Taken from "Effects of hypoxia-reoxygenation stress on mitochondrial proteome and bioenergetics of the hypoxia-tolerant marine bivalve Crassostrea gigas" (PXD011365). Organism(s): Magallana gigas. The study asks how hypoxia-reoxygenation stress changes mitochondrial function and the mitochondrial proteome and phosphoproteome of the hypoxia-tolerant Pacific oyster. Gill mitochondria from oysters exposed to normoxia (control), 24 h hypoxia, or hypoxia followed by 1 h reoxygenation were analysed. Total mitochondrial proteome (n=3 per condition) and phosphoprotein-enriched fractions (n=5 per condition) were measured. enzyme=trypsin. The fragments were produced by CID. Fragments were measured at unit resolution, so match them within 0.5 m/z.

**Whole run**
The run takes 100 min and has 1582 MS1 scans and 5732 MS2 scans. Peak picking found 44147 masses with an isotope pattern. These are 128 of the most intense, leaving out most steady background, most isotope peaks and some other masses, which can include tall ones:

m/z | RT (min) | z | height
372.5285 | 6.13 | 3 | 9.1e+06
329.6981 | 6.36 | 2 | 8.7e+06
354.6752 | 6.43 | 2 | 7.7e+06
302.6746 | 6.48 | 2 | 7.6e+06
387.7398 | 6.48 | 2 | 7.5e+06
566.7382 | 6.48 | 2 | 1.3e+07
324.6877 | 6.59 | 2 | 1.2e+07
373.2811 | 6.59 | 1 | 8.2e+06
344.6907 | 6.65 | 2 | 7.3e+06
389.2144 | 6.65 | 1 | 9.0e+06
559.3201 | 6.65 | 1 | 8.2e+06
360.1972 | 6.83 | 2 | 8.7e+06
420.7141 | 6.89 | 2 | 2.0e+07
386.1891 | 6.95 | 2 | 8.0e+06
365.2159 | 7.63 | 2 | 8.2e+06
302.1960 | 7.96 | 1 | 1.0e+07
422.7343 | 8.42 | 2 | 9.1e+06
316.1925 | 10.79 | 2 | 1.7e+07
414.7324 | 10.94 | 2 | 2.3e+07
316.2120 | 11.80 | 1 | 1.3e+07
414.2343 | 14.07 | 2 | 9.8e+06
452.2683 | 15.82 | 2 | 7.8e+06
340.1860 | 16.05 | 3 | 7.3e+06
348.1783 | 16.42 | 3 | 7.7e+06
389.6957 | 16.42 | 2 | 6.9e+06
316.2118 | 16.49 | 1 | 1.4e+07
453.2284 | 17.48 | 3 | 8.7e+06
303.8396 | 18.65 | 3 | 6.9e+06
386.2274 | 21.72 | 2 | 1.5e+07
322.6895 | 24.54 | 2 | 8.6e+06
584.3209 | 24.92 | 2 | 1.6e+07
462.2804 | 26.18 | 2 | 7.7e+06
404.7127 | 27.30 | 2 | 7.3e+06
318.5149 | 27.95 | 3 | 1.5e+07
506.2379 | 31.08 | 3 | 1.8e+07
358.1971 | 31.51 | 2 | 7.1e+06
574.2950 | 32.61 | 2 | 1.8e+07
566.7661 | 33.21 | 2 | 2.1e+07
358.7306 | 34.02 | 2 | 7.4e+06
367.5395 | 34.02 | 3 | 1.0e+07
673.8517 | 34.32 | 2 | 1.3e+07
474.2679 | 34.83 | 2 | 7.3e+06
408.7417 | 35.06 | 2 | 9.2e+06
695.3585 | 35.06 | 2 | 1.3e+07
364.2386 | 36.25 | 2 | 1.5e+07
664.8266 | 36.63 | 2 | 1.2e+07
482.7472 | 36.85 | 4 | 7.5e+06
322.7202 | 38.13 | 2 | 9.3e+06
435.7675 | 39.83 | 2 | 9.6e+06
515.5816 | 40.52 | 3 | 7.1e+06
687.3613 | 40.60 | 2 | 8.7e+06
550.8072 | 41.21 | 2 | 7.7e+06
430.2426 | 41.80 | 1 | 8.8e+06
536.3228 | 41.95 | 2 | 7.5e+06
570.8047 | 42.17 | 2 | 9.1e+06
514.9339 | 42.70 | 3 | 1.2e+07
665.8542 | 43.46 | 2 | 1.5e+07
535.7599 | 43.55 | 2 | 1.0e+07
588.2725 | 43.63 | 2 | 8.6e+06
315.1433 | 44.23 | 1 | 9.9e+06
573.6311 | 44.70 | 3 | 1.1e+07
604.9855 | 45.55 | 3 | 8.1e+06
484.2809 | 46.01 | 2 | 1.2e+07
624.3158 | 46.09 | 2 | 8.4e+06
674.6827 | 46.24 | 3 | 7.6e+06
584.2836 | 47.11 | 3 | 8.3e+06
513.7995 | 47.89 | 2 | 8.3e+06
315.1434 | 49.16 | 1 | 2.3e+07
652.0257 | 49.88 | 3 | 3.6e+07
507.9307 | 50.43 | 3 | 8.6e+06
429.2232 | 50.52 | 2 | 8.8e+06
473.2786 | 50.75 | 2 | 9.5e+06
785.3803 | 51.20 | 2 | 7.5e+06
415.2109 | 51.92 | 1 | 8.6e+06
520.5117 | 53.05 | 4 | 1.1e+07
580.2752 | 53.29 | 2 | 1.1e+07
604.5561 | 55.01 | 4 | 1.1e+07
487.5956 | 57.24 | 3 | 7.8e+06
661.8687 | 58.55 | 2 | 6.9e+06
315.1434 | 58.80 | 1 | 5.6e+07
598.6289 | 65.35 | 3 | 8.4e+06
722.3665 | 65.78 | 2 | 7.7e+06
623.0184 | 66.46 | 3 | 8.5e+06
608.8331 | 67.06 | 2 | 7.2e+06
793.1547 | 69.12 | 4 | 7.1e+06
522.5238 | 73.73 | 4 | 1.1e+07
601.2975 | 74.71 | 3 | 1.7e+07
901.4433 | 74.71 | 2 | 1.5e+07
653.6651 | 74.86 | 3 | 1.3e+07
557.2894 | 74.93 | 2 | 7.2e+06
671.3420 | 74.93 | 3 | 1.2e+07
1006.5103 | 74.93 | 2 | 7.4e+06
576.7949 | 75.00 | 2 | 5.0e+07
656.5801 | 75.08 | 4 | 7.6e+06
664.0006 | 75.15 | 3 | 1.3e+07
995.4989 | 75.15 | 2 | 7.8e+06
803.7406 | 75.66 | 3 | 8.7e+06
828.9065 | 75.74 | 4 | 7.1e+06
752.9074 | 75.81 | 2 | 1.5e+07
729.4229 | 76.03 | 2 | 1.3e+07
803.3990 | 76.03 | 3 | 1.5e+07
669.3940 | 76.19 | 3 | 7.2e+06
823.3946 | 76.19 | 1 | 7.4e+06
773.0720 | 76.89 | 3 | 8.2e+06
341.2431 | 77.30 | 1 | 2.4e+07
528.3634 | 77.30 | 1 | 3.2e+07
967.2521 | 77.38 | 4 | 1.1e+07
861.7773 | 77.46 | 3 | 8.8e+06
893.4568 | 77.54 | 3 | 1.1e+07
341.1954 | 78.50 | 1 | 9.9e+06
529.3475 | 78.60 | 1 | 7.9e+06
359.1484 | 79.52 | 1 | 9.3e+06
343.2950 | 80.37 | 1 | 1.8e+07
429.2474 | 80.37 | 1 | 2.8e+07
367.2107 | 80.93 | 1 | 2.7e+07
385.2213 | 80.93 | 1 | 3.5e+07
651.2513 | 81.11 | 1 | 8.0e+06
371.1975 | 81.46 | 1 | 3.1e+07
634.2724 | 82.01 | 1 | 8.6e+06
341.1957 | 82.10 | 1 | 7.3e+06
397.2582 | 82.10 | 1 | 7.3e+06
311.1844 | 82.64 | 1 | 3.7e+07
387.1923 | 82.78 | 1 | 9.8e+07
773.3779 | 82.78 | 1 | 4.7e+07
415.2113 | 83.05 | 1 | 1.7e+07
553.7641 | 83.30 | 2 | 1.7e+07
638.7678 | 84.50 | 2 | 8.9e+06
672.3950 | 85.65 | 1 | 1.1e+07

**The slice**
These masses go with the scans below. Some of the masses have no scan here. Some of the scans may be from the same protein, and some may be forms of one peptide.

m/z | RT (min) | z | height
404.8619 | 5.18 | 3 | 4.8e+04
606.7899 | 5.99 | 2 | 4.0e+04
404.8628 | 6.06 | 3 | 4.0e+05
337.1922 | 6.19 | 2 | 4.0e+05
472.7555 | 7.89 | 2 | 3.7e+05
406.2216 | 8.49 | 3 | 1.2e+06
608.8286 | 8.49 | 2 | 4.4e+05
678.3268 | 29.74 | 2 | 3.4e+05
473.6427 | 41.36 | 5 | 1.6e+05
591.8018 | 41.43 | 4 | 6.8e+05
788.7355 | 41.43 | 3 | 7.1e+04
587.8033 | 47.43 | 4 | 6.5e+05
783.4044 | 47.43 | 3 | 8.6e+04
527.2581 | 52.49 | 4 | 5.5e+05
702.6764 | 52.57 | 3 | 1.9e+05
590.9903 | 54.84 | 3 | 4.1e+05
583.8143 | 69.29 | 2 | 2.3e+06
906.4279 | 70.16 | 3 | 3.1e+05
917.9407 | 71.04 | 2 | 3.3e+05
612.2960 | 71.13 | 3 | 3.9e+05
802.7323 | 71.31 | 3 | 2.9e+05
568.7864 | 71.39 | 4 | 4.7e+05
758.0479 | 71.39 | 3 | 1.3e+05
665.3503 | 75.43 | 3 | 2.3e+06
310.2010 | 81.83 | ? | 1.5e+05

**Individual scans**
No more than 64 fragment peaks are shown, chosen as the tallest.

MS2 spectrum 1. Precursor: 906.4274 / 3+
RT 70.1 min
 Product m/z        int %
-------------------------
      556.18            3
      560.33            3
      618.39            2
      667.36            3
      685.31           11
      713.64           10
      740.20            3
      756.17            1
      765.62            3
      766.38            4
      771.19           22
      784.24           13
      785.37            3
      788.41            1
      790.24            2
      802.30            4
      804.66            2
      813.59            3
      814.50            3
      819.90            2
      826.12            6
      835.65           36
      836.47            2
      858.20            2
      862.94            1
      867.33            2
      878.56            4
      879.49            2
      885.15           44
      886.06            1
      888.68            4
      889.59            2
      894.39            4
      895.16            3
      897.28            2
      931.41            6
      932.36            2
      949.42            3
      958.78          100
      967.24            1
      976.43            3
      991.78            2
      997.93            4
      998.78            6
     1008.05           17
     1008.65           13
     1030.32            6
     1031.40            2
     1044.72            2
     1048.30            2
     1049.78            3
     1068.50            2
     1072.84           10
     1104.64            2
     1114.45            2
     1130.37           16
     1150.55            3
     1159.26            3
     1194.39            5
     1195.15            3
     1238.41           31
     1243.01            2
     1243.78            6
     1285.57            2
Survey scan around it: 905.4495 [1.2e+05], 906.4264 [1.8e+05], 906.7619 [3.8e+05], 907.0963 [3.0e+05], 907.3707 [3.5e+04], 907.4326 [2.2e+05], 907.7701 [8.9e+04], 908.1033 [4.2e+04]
Best candidate: ELSEDEVFVEDPSELEGKEVYFK, 99%
Source protein: Kinesin-like protein 6 (A0A8W8N6P7, Magallana gigas)
Ion assignments:
667.36	y5-18
685.31	y5
713.64	y12^2+
771.19	y13^2+
784.24	b7-18
785.37	b7-18 isotope
802.30	b7
813.59	y6
835.65	y14^2+
885.15	y15^2+
931.41	b8-18
932.36	b8-18 isotope
949.42	b8
958.78	y16^2+
1008.05	y17^2+ or b18-18^2+
1072.84	y18^2+ or b19-18^2+
1130.37	y19^2+
1238.41	y21^2+

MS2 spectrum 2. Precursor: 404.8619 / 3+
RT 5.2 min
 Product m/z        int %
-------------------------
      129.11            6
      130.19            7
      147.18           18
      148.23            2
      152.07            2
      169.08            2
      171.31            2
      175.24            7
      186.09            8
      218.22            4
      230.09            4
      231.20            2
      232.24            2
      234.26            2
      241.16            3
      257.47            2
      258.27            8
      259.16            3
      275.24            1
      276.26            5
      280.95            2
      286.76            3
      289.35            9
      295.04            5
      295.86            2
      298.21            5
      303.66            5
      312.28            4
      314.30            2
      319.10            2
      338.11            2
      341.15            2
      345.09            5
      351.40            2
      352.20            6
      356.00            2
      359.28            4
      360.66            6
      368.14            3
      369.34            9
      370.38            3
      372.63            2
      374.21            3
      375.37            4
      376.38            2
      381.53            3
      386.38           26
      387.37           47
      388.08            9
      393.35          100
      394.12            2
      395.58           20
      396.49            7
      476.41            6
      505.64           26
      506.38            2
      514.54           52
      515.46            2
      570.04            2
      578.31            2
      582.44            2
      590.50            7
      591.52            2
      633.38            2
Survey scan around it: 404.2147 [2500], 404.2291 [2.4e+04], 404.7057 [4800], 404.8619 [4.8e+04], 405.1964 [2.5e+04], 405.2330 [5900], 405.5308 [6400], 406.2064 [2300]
Best candidate: GQSHNVNTNNK, 95%
Source protein: Kinesin-like protein 6 (A0A8W8N6P7, Magallana gigas)
Ion assignments:
147.18	y1
186.09	b2
369.34	b7^2+
375.37	y3
376.38	y3 isotope
393.35	y7-18^2+ or b4-17
476.41	y4
505.64	y9-18^2+ or y9-17^2+
514.54	y9^2+
590.50	y5
591.52	y5 isotope

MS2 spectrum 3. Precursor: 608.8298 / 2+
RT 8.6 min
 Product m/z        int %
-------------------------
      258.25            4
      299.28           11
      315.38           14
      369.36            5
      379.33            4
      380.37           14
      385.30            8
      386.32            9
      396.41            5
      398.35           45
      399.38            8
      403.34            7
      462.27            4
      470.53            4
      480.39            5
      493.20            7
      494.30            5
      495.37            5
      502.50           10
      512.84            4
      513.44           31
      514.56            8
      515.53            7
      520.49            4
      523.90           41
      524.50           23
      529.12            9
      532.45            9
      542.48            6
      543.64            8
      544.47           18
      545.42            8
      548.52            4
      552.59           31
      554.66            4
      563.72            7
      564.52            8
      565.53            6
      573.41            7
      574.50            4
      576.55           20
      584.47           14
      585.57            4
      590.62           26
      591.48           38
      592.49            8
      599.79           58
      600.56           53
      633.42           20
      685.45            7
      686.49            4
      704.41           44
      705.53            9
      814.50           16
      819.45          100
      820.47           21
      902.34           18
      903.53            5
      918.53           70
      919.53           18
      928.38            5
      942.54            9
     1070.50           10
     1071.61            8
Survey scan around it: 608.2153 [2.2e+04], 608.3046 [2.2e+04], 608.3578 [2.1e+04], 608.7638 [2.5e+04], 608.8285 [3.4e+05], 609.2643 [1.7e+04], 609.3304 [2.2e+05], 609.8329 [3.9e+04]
Best candidate: LGKVDATEQQK, 99%
Source protein: Protein disulfide-isomerase (A0A8W8IB15, Magallana gigas)
Ion assignments:
258.25	y2-17
299.28	b3
380.37	b4-18
385.30	y3-18
386.32	y3-17
398.35	b4
399.38	b4 isotope
403.34	y3
495.37	b5-18
513.44	b5
514.56	b5 isotope
523.90	y9^2+
532.45	y4
552.59	y10^2+
584.47	b6
585.57	b6 isotope
599.79	p-18^2+
633.42	y5
685.45	b7
704.41	y6
705.53	y6 isotope
814.50	b8
819.45	y7
820.47	y7 isotope
918.53	y8
919.53	y8 isotope
942.54	b9
1070.50	b10
1071.61	b10 isotope

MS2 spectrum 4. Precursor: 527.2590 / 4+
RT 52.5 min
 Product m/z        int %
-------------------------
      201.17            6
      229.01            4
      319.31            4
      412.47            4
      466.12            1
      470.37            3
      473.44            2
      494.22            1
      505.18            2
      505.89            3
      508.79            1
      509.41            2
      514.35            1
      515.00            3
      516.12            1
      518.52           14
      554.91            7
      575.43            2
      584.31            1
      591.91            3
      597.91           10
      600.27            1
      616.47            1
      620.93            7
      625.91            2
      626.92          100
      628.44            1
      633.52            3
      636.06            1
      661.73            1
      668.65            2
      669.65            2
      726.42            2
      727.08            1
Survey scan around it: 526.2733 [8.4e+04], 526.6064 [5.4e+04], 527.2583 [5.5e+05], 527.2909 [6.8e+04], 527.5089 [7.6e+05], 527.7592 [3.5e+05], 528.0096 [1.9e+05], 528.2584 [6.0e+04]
Best candidate: DLSEFPHLAGTDADYKQAK, 99%
Source protein: glutamate carboxypeptidase II (A0A8W8I032, Magallana gigas)
Ion assignments:
229.01	b2
319.31	y5^2+
412.47	y7^2+
473.44	y13^3+
554.91	y15^3+
597.91	y16^3+
626.92	y17^3+
633.52	b12-18^2+

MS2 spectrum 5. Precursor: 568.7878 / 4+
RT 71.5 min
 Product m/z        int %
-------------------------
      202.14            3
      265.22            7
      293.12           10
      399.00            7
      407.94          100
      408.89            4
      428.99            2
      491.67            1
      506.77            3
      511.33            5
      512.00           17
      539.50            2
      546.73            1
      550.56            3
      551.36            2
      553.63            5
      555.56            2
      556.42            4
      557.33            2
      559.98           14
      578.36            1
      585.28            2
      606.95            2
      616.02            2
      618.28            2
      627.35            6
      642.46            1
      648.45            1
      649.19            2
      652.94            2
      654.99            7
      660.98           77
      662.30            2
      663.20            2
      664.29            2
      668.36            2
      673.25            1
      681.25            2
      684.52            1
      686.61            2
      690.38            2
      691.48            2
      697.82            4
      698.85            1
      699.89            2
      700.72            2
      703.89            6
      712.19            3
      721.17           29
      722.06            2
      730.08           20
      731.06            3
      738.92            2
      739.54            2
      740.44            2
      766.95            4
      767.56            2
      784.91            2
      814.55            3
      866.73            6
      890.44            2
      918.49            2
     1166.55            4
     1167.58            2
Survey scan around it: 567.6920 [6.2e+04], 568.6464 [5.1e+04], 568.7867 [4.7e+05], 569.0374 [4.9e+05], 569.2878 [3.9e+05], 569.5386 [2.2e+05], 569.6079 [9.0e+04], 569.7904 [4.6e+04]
Best candidate: YETFYAVDKLLDPGFQTHK, 99%
Source protein: glutamate carboxypeptidase II (A0A8W8I032, Magallana gigas)
Ion assignments:
265.22	a2
293.12	b2
407.94	y7^2+
606.95	b10-18^2+
616.02	b10^2+
660.98	y17^3+
721.17	b12-18^2+
730.08	b12^2+
814.55	y7
866.73	y15^2+

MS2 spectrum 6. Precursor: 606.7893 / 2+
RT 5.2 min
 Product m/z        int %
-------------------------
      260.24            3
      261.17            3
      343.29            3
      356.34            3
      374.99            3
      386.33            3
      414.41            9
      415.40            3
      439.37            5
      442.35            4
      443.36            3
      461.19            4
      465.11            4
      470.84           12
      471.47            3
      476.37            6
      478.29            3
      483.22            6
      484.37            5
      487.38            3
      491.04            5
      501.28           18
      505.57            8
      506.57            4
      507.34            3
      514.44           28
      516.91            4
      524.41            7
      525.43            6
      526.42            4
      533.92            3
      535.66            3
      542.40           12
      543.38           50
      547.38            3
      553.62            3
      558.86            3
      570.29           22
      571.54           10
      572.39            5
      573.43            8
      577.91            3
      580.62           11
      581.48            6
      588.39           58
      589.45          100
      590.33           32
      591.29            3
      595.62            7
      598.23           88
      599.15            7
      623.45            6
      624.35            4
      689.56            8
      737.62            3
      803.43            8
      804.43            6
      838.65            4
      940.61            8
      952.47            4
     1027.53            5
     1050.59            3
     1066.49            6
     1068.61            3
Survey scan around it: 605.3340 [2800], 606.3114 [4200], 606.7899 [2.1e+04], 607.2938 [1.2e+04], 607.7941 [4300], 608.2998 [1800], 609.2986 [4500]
Best candidate: GQSHNVNTNNK, 99%
Source protein: Kinesin-like protein 6 (A0A8W8N6P7, Magallana gigas)
Ion assignments:
261.17	y2
470.84	y8^2+
476.37	y4
505.57	y9-18^2+
514.44	y9^2+
524.41	b5
573.43	y5-17
598.23	p-18^2+
623.45	b6
689.56	y6
737.62	b7
803.43	y7
838.65	b8
940.61	y8
952.47	b9
1027.53	y9
1066.49	b10

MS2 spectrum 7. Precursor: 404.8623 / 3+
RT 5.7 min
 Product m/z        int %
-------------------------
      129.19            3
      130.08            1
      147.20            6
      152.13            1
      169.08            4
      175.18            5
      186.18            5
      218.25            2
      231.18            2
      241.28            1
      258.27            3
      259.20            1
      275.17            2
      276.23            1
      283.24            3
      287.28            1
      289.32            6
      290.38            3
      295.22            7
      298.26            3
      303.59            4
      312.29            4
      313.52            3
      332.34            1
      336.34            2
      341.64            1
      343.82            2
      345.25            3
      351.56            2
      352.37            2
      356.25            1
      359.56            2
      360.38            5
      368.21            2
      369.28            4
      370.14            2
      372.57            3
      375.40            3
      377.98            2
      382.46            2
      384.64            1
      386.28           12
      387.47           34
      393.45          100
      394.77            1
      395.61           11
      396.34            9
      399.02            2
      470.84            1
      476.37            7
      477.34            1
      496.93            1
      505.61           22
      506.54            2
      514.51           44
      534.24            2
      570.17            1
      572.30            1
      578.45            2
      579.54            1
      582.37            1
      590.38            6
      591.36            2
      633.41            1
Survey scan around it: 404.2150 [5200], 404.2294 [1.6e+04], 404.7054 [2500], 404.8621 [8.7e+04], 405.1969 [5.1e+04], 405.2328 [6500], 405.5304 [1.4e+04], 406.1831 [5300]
Same precursor as scan 2. Shared peaks include that scan's b2, b7^2+, y1, y3, y4, y5 and y9^2+.
Best candidate: GQSHNVNTNNK, 99%
Source protein: Kinesin-like protein 6 (A0A8W8N6P7, Magallana gigas)
Ion assignments:
129.19	y1-18
147.20	y1
186.18	b2
312.29	b6^2+
345.25	y6^2+
369.28	b7^2+
375.40	y3
386.28	y10^3+
393.45	y7-18^2+
476.37	y4
477.34	y4 isotope
505.61	y9-18^2+
514.51	y9^2+
590.38	y5
591.36	y5 isotope

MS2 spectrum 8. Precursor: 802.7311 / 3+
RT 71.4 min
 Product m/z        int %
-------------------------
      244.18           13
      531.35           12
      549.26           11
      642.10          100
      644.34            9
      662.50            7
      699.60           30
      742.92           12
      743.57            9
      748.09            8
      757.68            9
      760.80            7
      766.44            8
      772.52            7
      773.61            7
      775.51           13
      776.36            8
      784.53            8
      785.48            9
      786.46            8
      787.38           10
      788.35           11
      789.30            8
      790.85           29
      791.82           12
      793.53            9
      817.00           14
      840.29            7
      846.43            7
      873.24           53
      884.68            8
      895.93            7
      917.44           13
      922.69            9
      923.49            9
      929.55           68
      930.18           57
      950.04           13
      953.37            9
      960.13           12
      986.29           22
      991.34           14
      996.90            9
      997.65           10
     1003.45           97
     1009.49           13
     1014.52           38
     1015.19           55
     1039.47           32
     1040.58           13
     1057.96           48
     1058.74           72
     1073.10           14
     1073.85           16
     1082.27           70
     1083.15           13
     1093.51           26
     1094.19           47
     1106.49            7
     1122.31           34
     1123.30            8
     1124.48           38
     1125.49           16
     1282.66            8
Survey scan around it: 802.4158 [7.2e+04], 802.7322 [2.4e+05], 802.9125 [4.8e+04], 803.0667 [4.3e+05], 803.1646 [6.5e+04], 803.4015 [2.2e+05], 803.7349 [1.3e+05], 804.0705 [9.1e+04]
Best candidate: YGASGIILFSDPKDYTYGVDPK, 99%
Source protein: glutamate carboxypeptidase II (A0A8W8I032, Magallana gigas)
Ion assignments:
244.18	y2
531.35	b6-18
549.26	b6
642.10	y11^2+
644.34	b7-18
662.50	b7
699.60	y12^2+
742.92	y13^2+
775.51	b8
776.36	b8 isotope
873.24	y15^2+
922.69	b9
929.55	y16^2+
986.29	y17^2+
1009.49	b10
1014.52	y18^2+
1057.96	y19^2+
1073.10	b20-18^2+
1082.27	b20^2+
1093.51	y20^2+
1106.49	b11-18
1122.31	y21^2+
1124.48	b11
1125.49	b11 isotope
1282.66	y11

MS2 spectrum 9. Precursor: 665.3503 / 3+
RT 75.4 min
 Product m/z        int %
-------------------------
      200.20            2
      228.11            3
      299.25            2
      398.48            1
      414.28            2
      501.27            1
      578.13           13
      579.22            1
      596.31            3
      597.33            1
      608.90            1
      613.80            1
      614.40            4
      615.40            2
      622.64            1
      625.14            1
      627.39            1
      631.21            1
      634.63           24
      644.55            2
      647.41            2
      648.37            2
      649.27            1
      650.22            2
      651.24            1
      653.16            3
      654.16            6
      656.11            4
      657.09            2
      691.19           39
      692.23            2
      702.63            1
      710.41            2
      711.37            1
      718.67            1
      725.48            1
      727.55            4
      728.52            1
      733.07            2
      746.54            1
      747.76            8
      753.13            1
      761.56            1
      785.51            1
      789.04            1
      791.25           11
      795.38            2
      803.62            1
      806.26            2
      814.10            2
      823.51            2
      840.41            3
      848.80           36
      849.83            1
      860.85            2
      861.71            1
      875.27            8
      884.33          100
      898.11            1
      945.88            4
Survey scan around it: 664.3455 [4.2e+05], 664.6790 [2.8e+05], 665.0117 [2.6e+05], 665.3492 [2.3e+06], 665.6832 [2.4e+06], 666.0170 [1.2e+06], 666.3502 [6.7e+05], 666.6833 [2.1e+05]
Best candidate: NLADSLIIPFDVRDYSR, 99%
Source protein: glutamate carboxypeptidase II (A0A8W8I032, Magallana gigas)
Ion assignments:
200.20	a2
228.11	b2
299.25	b3
578.13	y9^2+
596.31	b6-18
597.33	b6-18 isotope
614.40	b6
634.63	y10^2+
650.22	b12^2+
691.19	y11^2+
727.55	b7
728.52	b7 isotope
747.76	y12^2+
791.25	y13^2+
795.38	y6
840.41	b8
848.80	y14^2+
875.27	y15-18^2+
884.33	y15^2+

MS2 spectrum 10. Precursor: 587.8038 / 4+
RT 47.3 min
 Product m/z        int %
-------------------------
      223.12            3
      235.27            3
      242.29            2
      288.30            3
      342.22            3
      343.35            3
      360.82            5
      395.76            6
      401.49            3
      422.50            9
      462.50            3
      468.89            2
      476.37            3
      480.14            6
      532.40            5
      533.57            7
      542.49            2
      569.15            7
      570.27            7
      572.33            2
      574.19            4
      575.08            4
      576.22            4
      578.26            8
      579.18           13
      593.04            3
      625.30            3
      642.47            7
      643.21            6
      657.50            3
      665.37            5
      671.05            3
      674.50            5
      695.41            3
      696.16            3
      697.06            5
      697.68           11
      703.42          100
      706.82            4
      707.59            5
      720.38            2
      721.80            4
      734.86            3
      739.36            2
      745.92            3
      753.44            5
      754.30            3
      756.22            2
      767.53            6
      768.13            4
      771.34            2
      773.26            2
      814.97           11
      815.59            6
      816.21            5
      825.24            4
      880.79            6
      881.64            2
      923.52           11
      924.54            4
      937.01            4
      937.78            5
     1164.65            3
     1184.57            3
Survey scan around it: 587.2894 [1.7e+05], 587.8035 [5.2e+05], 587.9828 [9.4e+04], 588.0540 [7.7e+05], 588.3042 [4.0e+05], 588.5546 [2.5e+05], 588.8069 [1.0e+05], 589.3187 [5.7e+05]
Best candidate: LKPHLMSEEVPEDWDAKPVK, 99%
Source protein: Protein disulfide-isomerase (A0A8W8IB15, Magallana gigas)
Ion assignments:
242.29	b2
422.50	y7^2+
476.37	b4
542.49	y5
572.33	b5-17
593.04	y10^2+
642.47	y11^2+
657.50	y6
703.42	y18^3+ or b6-17
706.82	y12^2+
720.38	b6
753.44	b13^2+
771.34	y13^2+
814.97	y14^2+
937.01	y16^2+
1164.65	b10
1184.57	y10

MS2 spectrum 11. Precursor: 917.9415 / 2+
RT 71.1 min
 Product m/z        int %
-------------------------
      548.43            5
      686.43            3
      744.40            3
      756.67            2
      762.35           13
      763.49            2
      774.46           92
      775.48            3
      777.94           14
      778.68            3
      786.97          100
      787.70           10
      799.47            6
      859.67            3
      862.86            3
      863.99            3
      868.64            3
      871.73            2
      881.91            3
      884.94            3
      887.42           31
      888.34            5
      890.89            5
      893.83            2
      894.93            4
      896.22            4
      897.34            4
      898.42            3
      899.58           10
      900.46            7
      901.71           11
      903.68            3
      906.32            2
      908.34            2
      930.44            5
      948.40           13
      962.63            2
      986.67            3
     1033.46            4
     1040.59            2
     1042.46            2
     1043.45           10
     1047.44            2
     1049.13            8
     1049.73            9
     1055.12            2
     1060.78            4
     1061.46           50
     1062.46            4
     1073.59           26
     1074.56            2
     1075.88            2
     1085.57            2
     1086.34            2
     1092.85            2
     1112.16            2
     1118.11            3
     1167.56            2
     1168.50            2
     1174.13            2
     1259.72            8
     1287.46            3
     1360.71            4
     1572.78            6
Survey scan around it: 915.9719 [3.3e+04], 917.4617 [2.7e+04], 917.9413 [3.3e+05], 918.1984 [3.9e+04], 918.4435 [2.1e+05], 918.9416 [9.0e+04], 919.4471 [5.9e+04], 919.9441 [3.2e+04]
Best candidate: VYPDTWWLPESGTQR, 99%
Source protein: glutamate carboxypeptidase II (A0A8W8I032, Magallana gigas)
Ion assignments:
744.40	b6-18
762.35	b6
763.49	b6 isotope
774.46	y7
775.48	y7 isotope
777.94	y13-18^2+
786.97	y13^2+
868.64	y14^2+
887.42	y8
888.34	y8 isotope
930.44	b7-18
948.40	b7
1043.45	b8-18
1061.46	b8
1062.46	b8 isotope
1073.59	y9
1074.56	y9 isotope
1259.72	y10
1287.46	b10
1360.71	y11
1572.78	y13

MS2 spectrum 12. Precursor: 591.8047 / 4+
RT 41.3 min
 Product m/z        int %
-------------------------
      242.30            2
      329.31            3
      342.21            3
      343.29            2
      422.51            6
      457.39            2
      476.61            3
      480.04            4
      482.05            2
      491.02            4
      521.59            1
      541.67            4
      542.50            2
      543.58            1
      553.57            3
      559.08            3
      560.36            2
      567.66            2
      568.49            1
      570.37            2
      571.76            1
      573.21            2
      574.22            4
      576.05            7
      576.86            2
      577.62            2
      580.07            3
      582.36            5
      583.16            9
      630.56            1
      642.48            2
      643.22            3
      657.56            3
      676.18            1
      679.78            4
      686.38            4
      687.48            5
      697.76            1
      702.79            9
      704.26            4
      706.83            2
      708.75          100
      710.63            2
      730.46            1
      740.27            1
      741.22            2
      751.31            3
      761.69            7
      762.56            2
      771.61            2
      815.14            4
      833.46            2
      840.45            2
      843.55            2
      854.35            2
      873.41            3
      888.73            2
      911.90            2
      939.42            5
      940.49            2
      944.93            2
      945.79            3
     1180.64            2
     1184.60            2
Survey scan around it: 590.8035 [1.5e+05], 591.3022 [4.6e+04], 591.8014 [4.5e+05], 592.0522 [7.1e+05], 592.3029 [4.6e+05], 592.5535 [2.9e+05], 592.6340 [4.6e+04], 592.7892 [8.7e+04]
Against scan 10, the neutral mass is about 16.00 Da heavier. Shared peaks include scan 10's y6 and y14^2+. Shifted by that mass, divided by the ion's charge: that scan's b13^2+ to 761.69.
Best candidate: LKPHLM[Oxidation]SEEVPEDWDAKPVK, 99%
Source protein: Protein disulfide-isomerase (A0A8W8IB15, Magallana gigas)
Ion assignments:
329.31	y6^2+
657.56	y6
702.79	y18-18^3+ or y18-17^3+
708.75	y18^3+
761.69	b13^2+
815.14	y14^2+

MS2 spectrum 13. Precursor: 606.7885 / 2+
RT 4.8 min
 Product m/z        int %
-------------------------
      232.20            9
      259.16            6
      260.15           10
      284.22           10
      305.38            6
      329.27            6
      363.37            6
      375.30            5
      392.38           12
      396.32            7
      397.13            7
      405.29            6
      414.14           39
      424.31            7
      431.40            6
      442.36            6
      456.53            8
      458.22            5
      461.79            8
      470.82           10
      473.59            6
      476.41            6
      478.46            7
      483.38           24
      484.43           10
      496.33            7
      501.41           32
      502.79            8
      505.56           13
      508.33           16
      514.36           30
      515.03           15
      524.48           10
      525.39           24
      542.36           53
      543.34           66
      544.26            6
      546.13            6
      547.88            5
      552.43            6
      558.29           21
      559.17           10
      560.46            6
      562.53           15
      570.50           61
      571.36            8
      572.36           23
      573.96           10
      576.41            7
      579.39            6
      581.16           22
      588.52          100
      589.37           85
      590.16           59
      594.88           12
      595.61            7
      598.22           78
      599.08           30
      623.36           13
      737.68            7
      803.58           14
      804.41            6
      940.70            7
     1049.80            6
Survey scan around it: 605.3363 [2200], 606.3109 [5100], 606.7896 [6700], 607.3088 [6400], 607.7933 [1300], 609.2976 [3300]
Same neutral mass as scan 2, in a different charge state and at about the same time. Shared peaks include that scan's y3, y4 and y9^2+.
Best candidate: GQSHNVNTNNK, 99%
Source protein: Kinesin-like protein 6 (A0A8W8N6P7, Magallana gigas)
Ion assignments:
375.30	y3
392.38	b4-18
470.82	y8^2+
476.41	y4
496.33	a5
505.56	y9-18^2+
514.36	y9^2+
524.48	b5
572.36	y5-18
598.22	p-18^2+
623.36	b6
803.58	y7
804.41	y7 isotope
940.70	y8

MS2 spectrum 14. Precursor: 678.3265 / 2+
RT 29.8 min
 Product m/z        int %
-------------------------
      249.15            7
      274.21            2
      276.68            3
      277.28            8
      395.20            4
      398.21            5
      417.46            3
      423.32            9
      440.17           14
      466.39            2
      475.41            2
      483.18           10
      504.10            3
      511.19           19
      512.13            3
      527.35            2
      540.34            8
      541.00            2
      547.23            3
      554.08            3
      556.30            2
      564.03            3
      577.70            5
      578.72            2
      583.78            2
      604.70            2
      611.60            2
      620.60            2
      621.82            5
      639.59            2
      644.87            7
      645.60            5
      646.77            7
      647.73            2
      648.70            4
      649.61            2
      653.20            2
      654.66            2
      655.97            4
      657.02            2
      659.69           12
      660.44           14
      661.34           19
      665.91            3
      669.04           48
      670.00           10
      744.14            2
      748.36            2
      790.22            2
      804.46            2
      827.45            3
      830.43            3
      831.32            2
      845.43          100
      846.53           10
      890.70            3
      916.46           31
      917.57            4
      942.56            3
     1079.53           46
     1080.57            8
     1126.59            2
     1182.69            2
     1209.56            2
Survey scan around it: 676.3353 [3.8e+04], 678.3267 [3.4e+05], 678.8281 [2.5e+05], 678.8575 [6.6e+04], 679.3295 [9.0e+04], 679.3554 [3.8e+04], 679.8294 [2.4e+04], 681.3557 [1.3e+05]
Best candidate: IYYAPTNDAAEK, 99%
Source protein: Kinesin-like protein 6 (A0A8W8N6P7, Magallana gigas)
Ion assignments:
249.15	a2
277.28	b2
423.32	y8^2+
440.17	b3
483.18	a4
511.19	b4
512.13	b4 isotope
540.34	y10^2+
621.82	y11^2+
669.04	p-18^2+
748.36	y7
827.45	y8-18
845.43	y8
846.53	y8 isotope
916.46	y9
917.57	y9 isotope
1079.53	y10
1080.57	b10
1209.56	b11

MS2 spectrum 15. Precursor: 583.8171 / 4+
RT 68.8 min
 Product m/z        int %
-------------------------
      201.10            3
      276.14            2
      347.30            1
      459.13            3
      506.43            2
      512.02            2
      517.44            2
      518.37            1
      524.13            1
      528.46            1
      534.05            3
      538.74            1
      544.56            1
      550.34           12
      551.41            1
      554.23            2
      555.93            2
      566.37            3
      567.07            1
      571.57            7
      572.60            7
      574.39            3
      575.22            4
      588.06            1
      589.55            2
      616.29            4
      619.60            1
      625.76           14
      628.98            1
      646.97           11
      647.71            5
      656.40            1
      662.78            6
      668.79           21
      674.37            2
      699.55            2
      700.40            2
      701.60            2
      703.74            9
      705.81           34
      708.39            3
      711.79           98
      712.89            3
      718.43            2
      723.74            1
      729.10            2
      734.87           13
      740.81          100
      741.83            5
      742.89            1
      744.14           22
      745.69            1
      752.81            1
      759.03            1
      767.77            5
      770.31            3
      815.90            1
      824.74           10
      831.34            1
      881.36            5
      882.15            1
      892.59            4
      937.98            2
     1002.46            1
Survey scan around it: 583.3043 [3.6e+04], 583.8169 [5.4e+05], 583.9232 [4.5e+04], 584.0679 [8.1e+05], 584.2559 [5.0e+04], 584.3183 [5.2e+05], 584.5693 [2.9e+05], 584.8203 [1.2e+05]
Best candidate: ISEEIINQIDAEKIREYLR, 99%
Source protein: glutamate carboxypeptidase II (A0A8W8I032, Magallana gigas)
Ion assignments:
201.10	b2
459.13	b4
550.34	y13^3+
589.55	y9^2+
625.76	y15^3+
646.97	y10^2+
668.79	y16^3+
703.74	y11^2+
705.81	y17-18^3+ or y17-17^3+
711.79	y17^3+
734.87	y18-17^3+ or y18-18^3+
740.81	y18^3+
767.77	y12^2+
824.74	y13^2+

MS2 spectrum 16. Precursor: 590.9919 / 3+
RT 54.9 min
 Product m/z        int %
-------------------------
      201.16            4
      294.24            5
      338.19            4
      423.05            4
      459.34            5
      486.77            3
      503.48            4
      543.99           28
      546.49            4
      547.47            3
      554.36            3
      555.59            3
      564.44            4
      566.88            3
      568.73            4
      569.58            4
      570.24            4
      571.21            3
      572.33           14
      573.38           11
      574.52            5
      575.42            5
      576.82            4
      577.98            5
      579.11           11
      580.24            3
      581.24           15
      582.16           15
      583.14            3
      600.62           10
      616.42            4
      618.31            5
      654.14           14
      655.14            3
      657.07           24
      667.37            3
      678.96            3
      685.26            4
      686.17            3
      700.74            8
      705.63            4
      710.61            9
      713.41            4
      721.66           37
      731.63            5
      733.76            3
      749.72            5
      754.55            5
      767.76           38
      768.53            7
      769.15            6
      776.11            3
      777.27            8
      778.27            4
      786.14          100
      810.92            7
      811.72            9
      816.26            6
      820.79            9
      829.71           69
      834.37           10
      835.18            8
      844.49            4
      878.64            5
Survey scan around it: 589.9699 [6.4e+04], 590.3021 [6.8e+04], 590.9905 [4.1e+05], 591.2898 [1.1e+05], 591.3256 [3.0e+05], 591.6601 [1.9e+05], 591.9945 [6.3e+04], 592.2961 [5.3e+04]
Compared with scan 15, the neutral mass is about 561.29 Da lighter. Shared peaks include scan 15's b2 and b4. Shifted by that mass, divided by the ion's charge: that scan's y12^2+ to 486.77 (y8^2+ here), y13^2+ to 543.99 (y9^2+ here).
Best candidate: ISEEIINQIDAEKIR, 99%
Source protein: glutamate carboxypeptidase II (A0A8W8I032, Magallana gigas)
Ion assignments:
201.16	b2
459.34	b4
486.77	y8^2+
543.99	y9^2+
572.33	b5
600.62	y10^2+
616.42	y5
657.07	y11^2+
667.37	b6-18
685.26	b6
721.66	y12^2+
786.14	y13^2+
829.71	y14^2+
844.49	y7

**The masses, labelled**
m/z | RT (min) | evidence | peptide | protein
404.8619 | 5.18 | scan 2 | GQSHNVNTNNK | Kinesin-like protein 6 (A0A8W8N6P7)
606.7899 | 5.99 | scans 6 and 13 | GQSHNVNTNNK | Kinesin-like protein 6 (A0A8W8N6P7)
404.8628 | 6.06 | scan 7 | GQSHNVNTNNK | Kinesin-like protein 6 (A0A8W8N6P7)
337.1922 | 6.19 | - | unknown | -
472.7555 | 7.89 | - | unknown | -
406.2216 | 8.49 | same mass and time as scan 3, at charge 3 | LGKVDATEQQK | Protein disulfide-isomerase (A0A8W8IB15)
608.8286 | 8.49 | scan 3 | LGKVDATEQQK | Protein disulfide-isomerase (A0A8W8IB15)
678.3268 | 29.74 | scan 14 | IYYAPTNDAAEK | Kinesin-like protein 6 (A0A8W8N6P7)
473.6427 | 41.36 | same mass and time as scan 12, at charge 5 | LKPHLM[Oxidation]SEEVPEDWDAKPVK | Protein disulfide-isomerase (A0A8W8IB15)
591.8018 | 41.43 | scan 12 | LKPHLM[Oxidation]SEEVPEDWDAKPVK | Protein disulfide-isomerase (A0A8W8IB15)
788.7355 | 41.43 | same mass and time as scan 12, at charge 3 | LKPHLM[Oxidation]SEEVPEDWDAKPVK | Protein disulfide-isomerase (A0A8W8IB15)
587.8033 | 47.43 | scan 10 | LKPHLMSEEVPEDWDAKPVK | Protein disulfide-isomerase (A0A8W8IB15)
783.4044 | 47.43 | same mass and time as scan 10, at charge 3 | LKPHLMSEEVPEDWDAKPVK | Protein disulfide-isomerase (A0A8W8IB15)
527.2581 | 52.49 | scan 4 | DLSEFPHLAGTDADYKQAK | glutamate carboxypeptidase II (A0A8W8I032)
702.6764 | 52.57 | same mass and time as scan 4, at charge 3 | DLSEFPHLAGTDADYKQAK | glutamate carboxypeptidase II (A0A8W8I032)
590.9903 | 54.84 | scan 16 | ISEEIINQIDAEKIR | glutamate carboxypeptidase II (A0A8W8I032)
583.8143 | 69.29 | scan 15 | ISEEIINQIDAEKIREYLR | glutamate carboxypeptidase II (A0A8W8I032)
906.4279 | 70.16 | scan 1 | ELSEDEVFVEDPSELEGKEVYFK | Kinesin-like protein 6 (A0A8W8N6P7)
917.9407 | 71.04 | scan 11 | VYPDTWWLPESGTQR | glutamate carboxypeptidase II (A0A8W8I032)
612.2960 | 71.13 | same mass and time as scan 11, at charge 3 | VYPDTWWLPESGTQR | glutamate carboxypeptidase II (A0A8W8I032)
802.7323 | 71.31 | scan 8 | YGASGIILFSDPKDYTYGVDPK | glutamate carboxypeptidase II (A0A8W8I032)
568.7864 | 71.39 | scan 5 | YETFYAVDKLLDPGFQTHK | glutamate carboxypeptidase II (A0A8W8I032)
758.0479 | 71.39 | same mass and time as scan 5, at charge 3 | YETFYAVDKLLDPGFQTHK | glutamate carboxypeptidase II (A0A8W8I032)
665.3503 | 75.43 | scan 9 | NLADSLIIPFDVRDYSR | glutamate carboxypeptidase II (A0A8W8I032)
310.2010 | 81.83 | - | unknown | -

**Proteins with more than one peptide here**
- Scans 1, 2, 6, 7, 13 and 14: 3 peptides of Kinesin-like protein 6 (A0A8W8N6P7, Magallana gigas). These scans cover residues 729-751, 848-858 and 911-922 of its 1036 residues.
- Scans 3, 10 and 12: 2 peptides of Protein disulfide-isomerase (A0A8W8IB15, Magallana gigas). These scans cover residues 77-87 and 346-365 of its 495 residues.
- Scans 4, 5, 8, 9, 11, 15 and 16: 7 peptides of glutamate carboxypeptidase II (A0A8W8I032, Magallana gigas). These scans cover residues 69-106, 236-272, 570-588 and 600-616 of its 767 residues.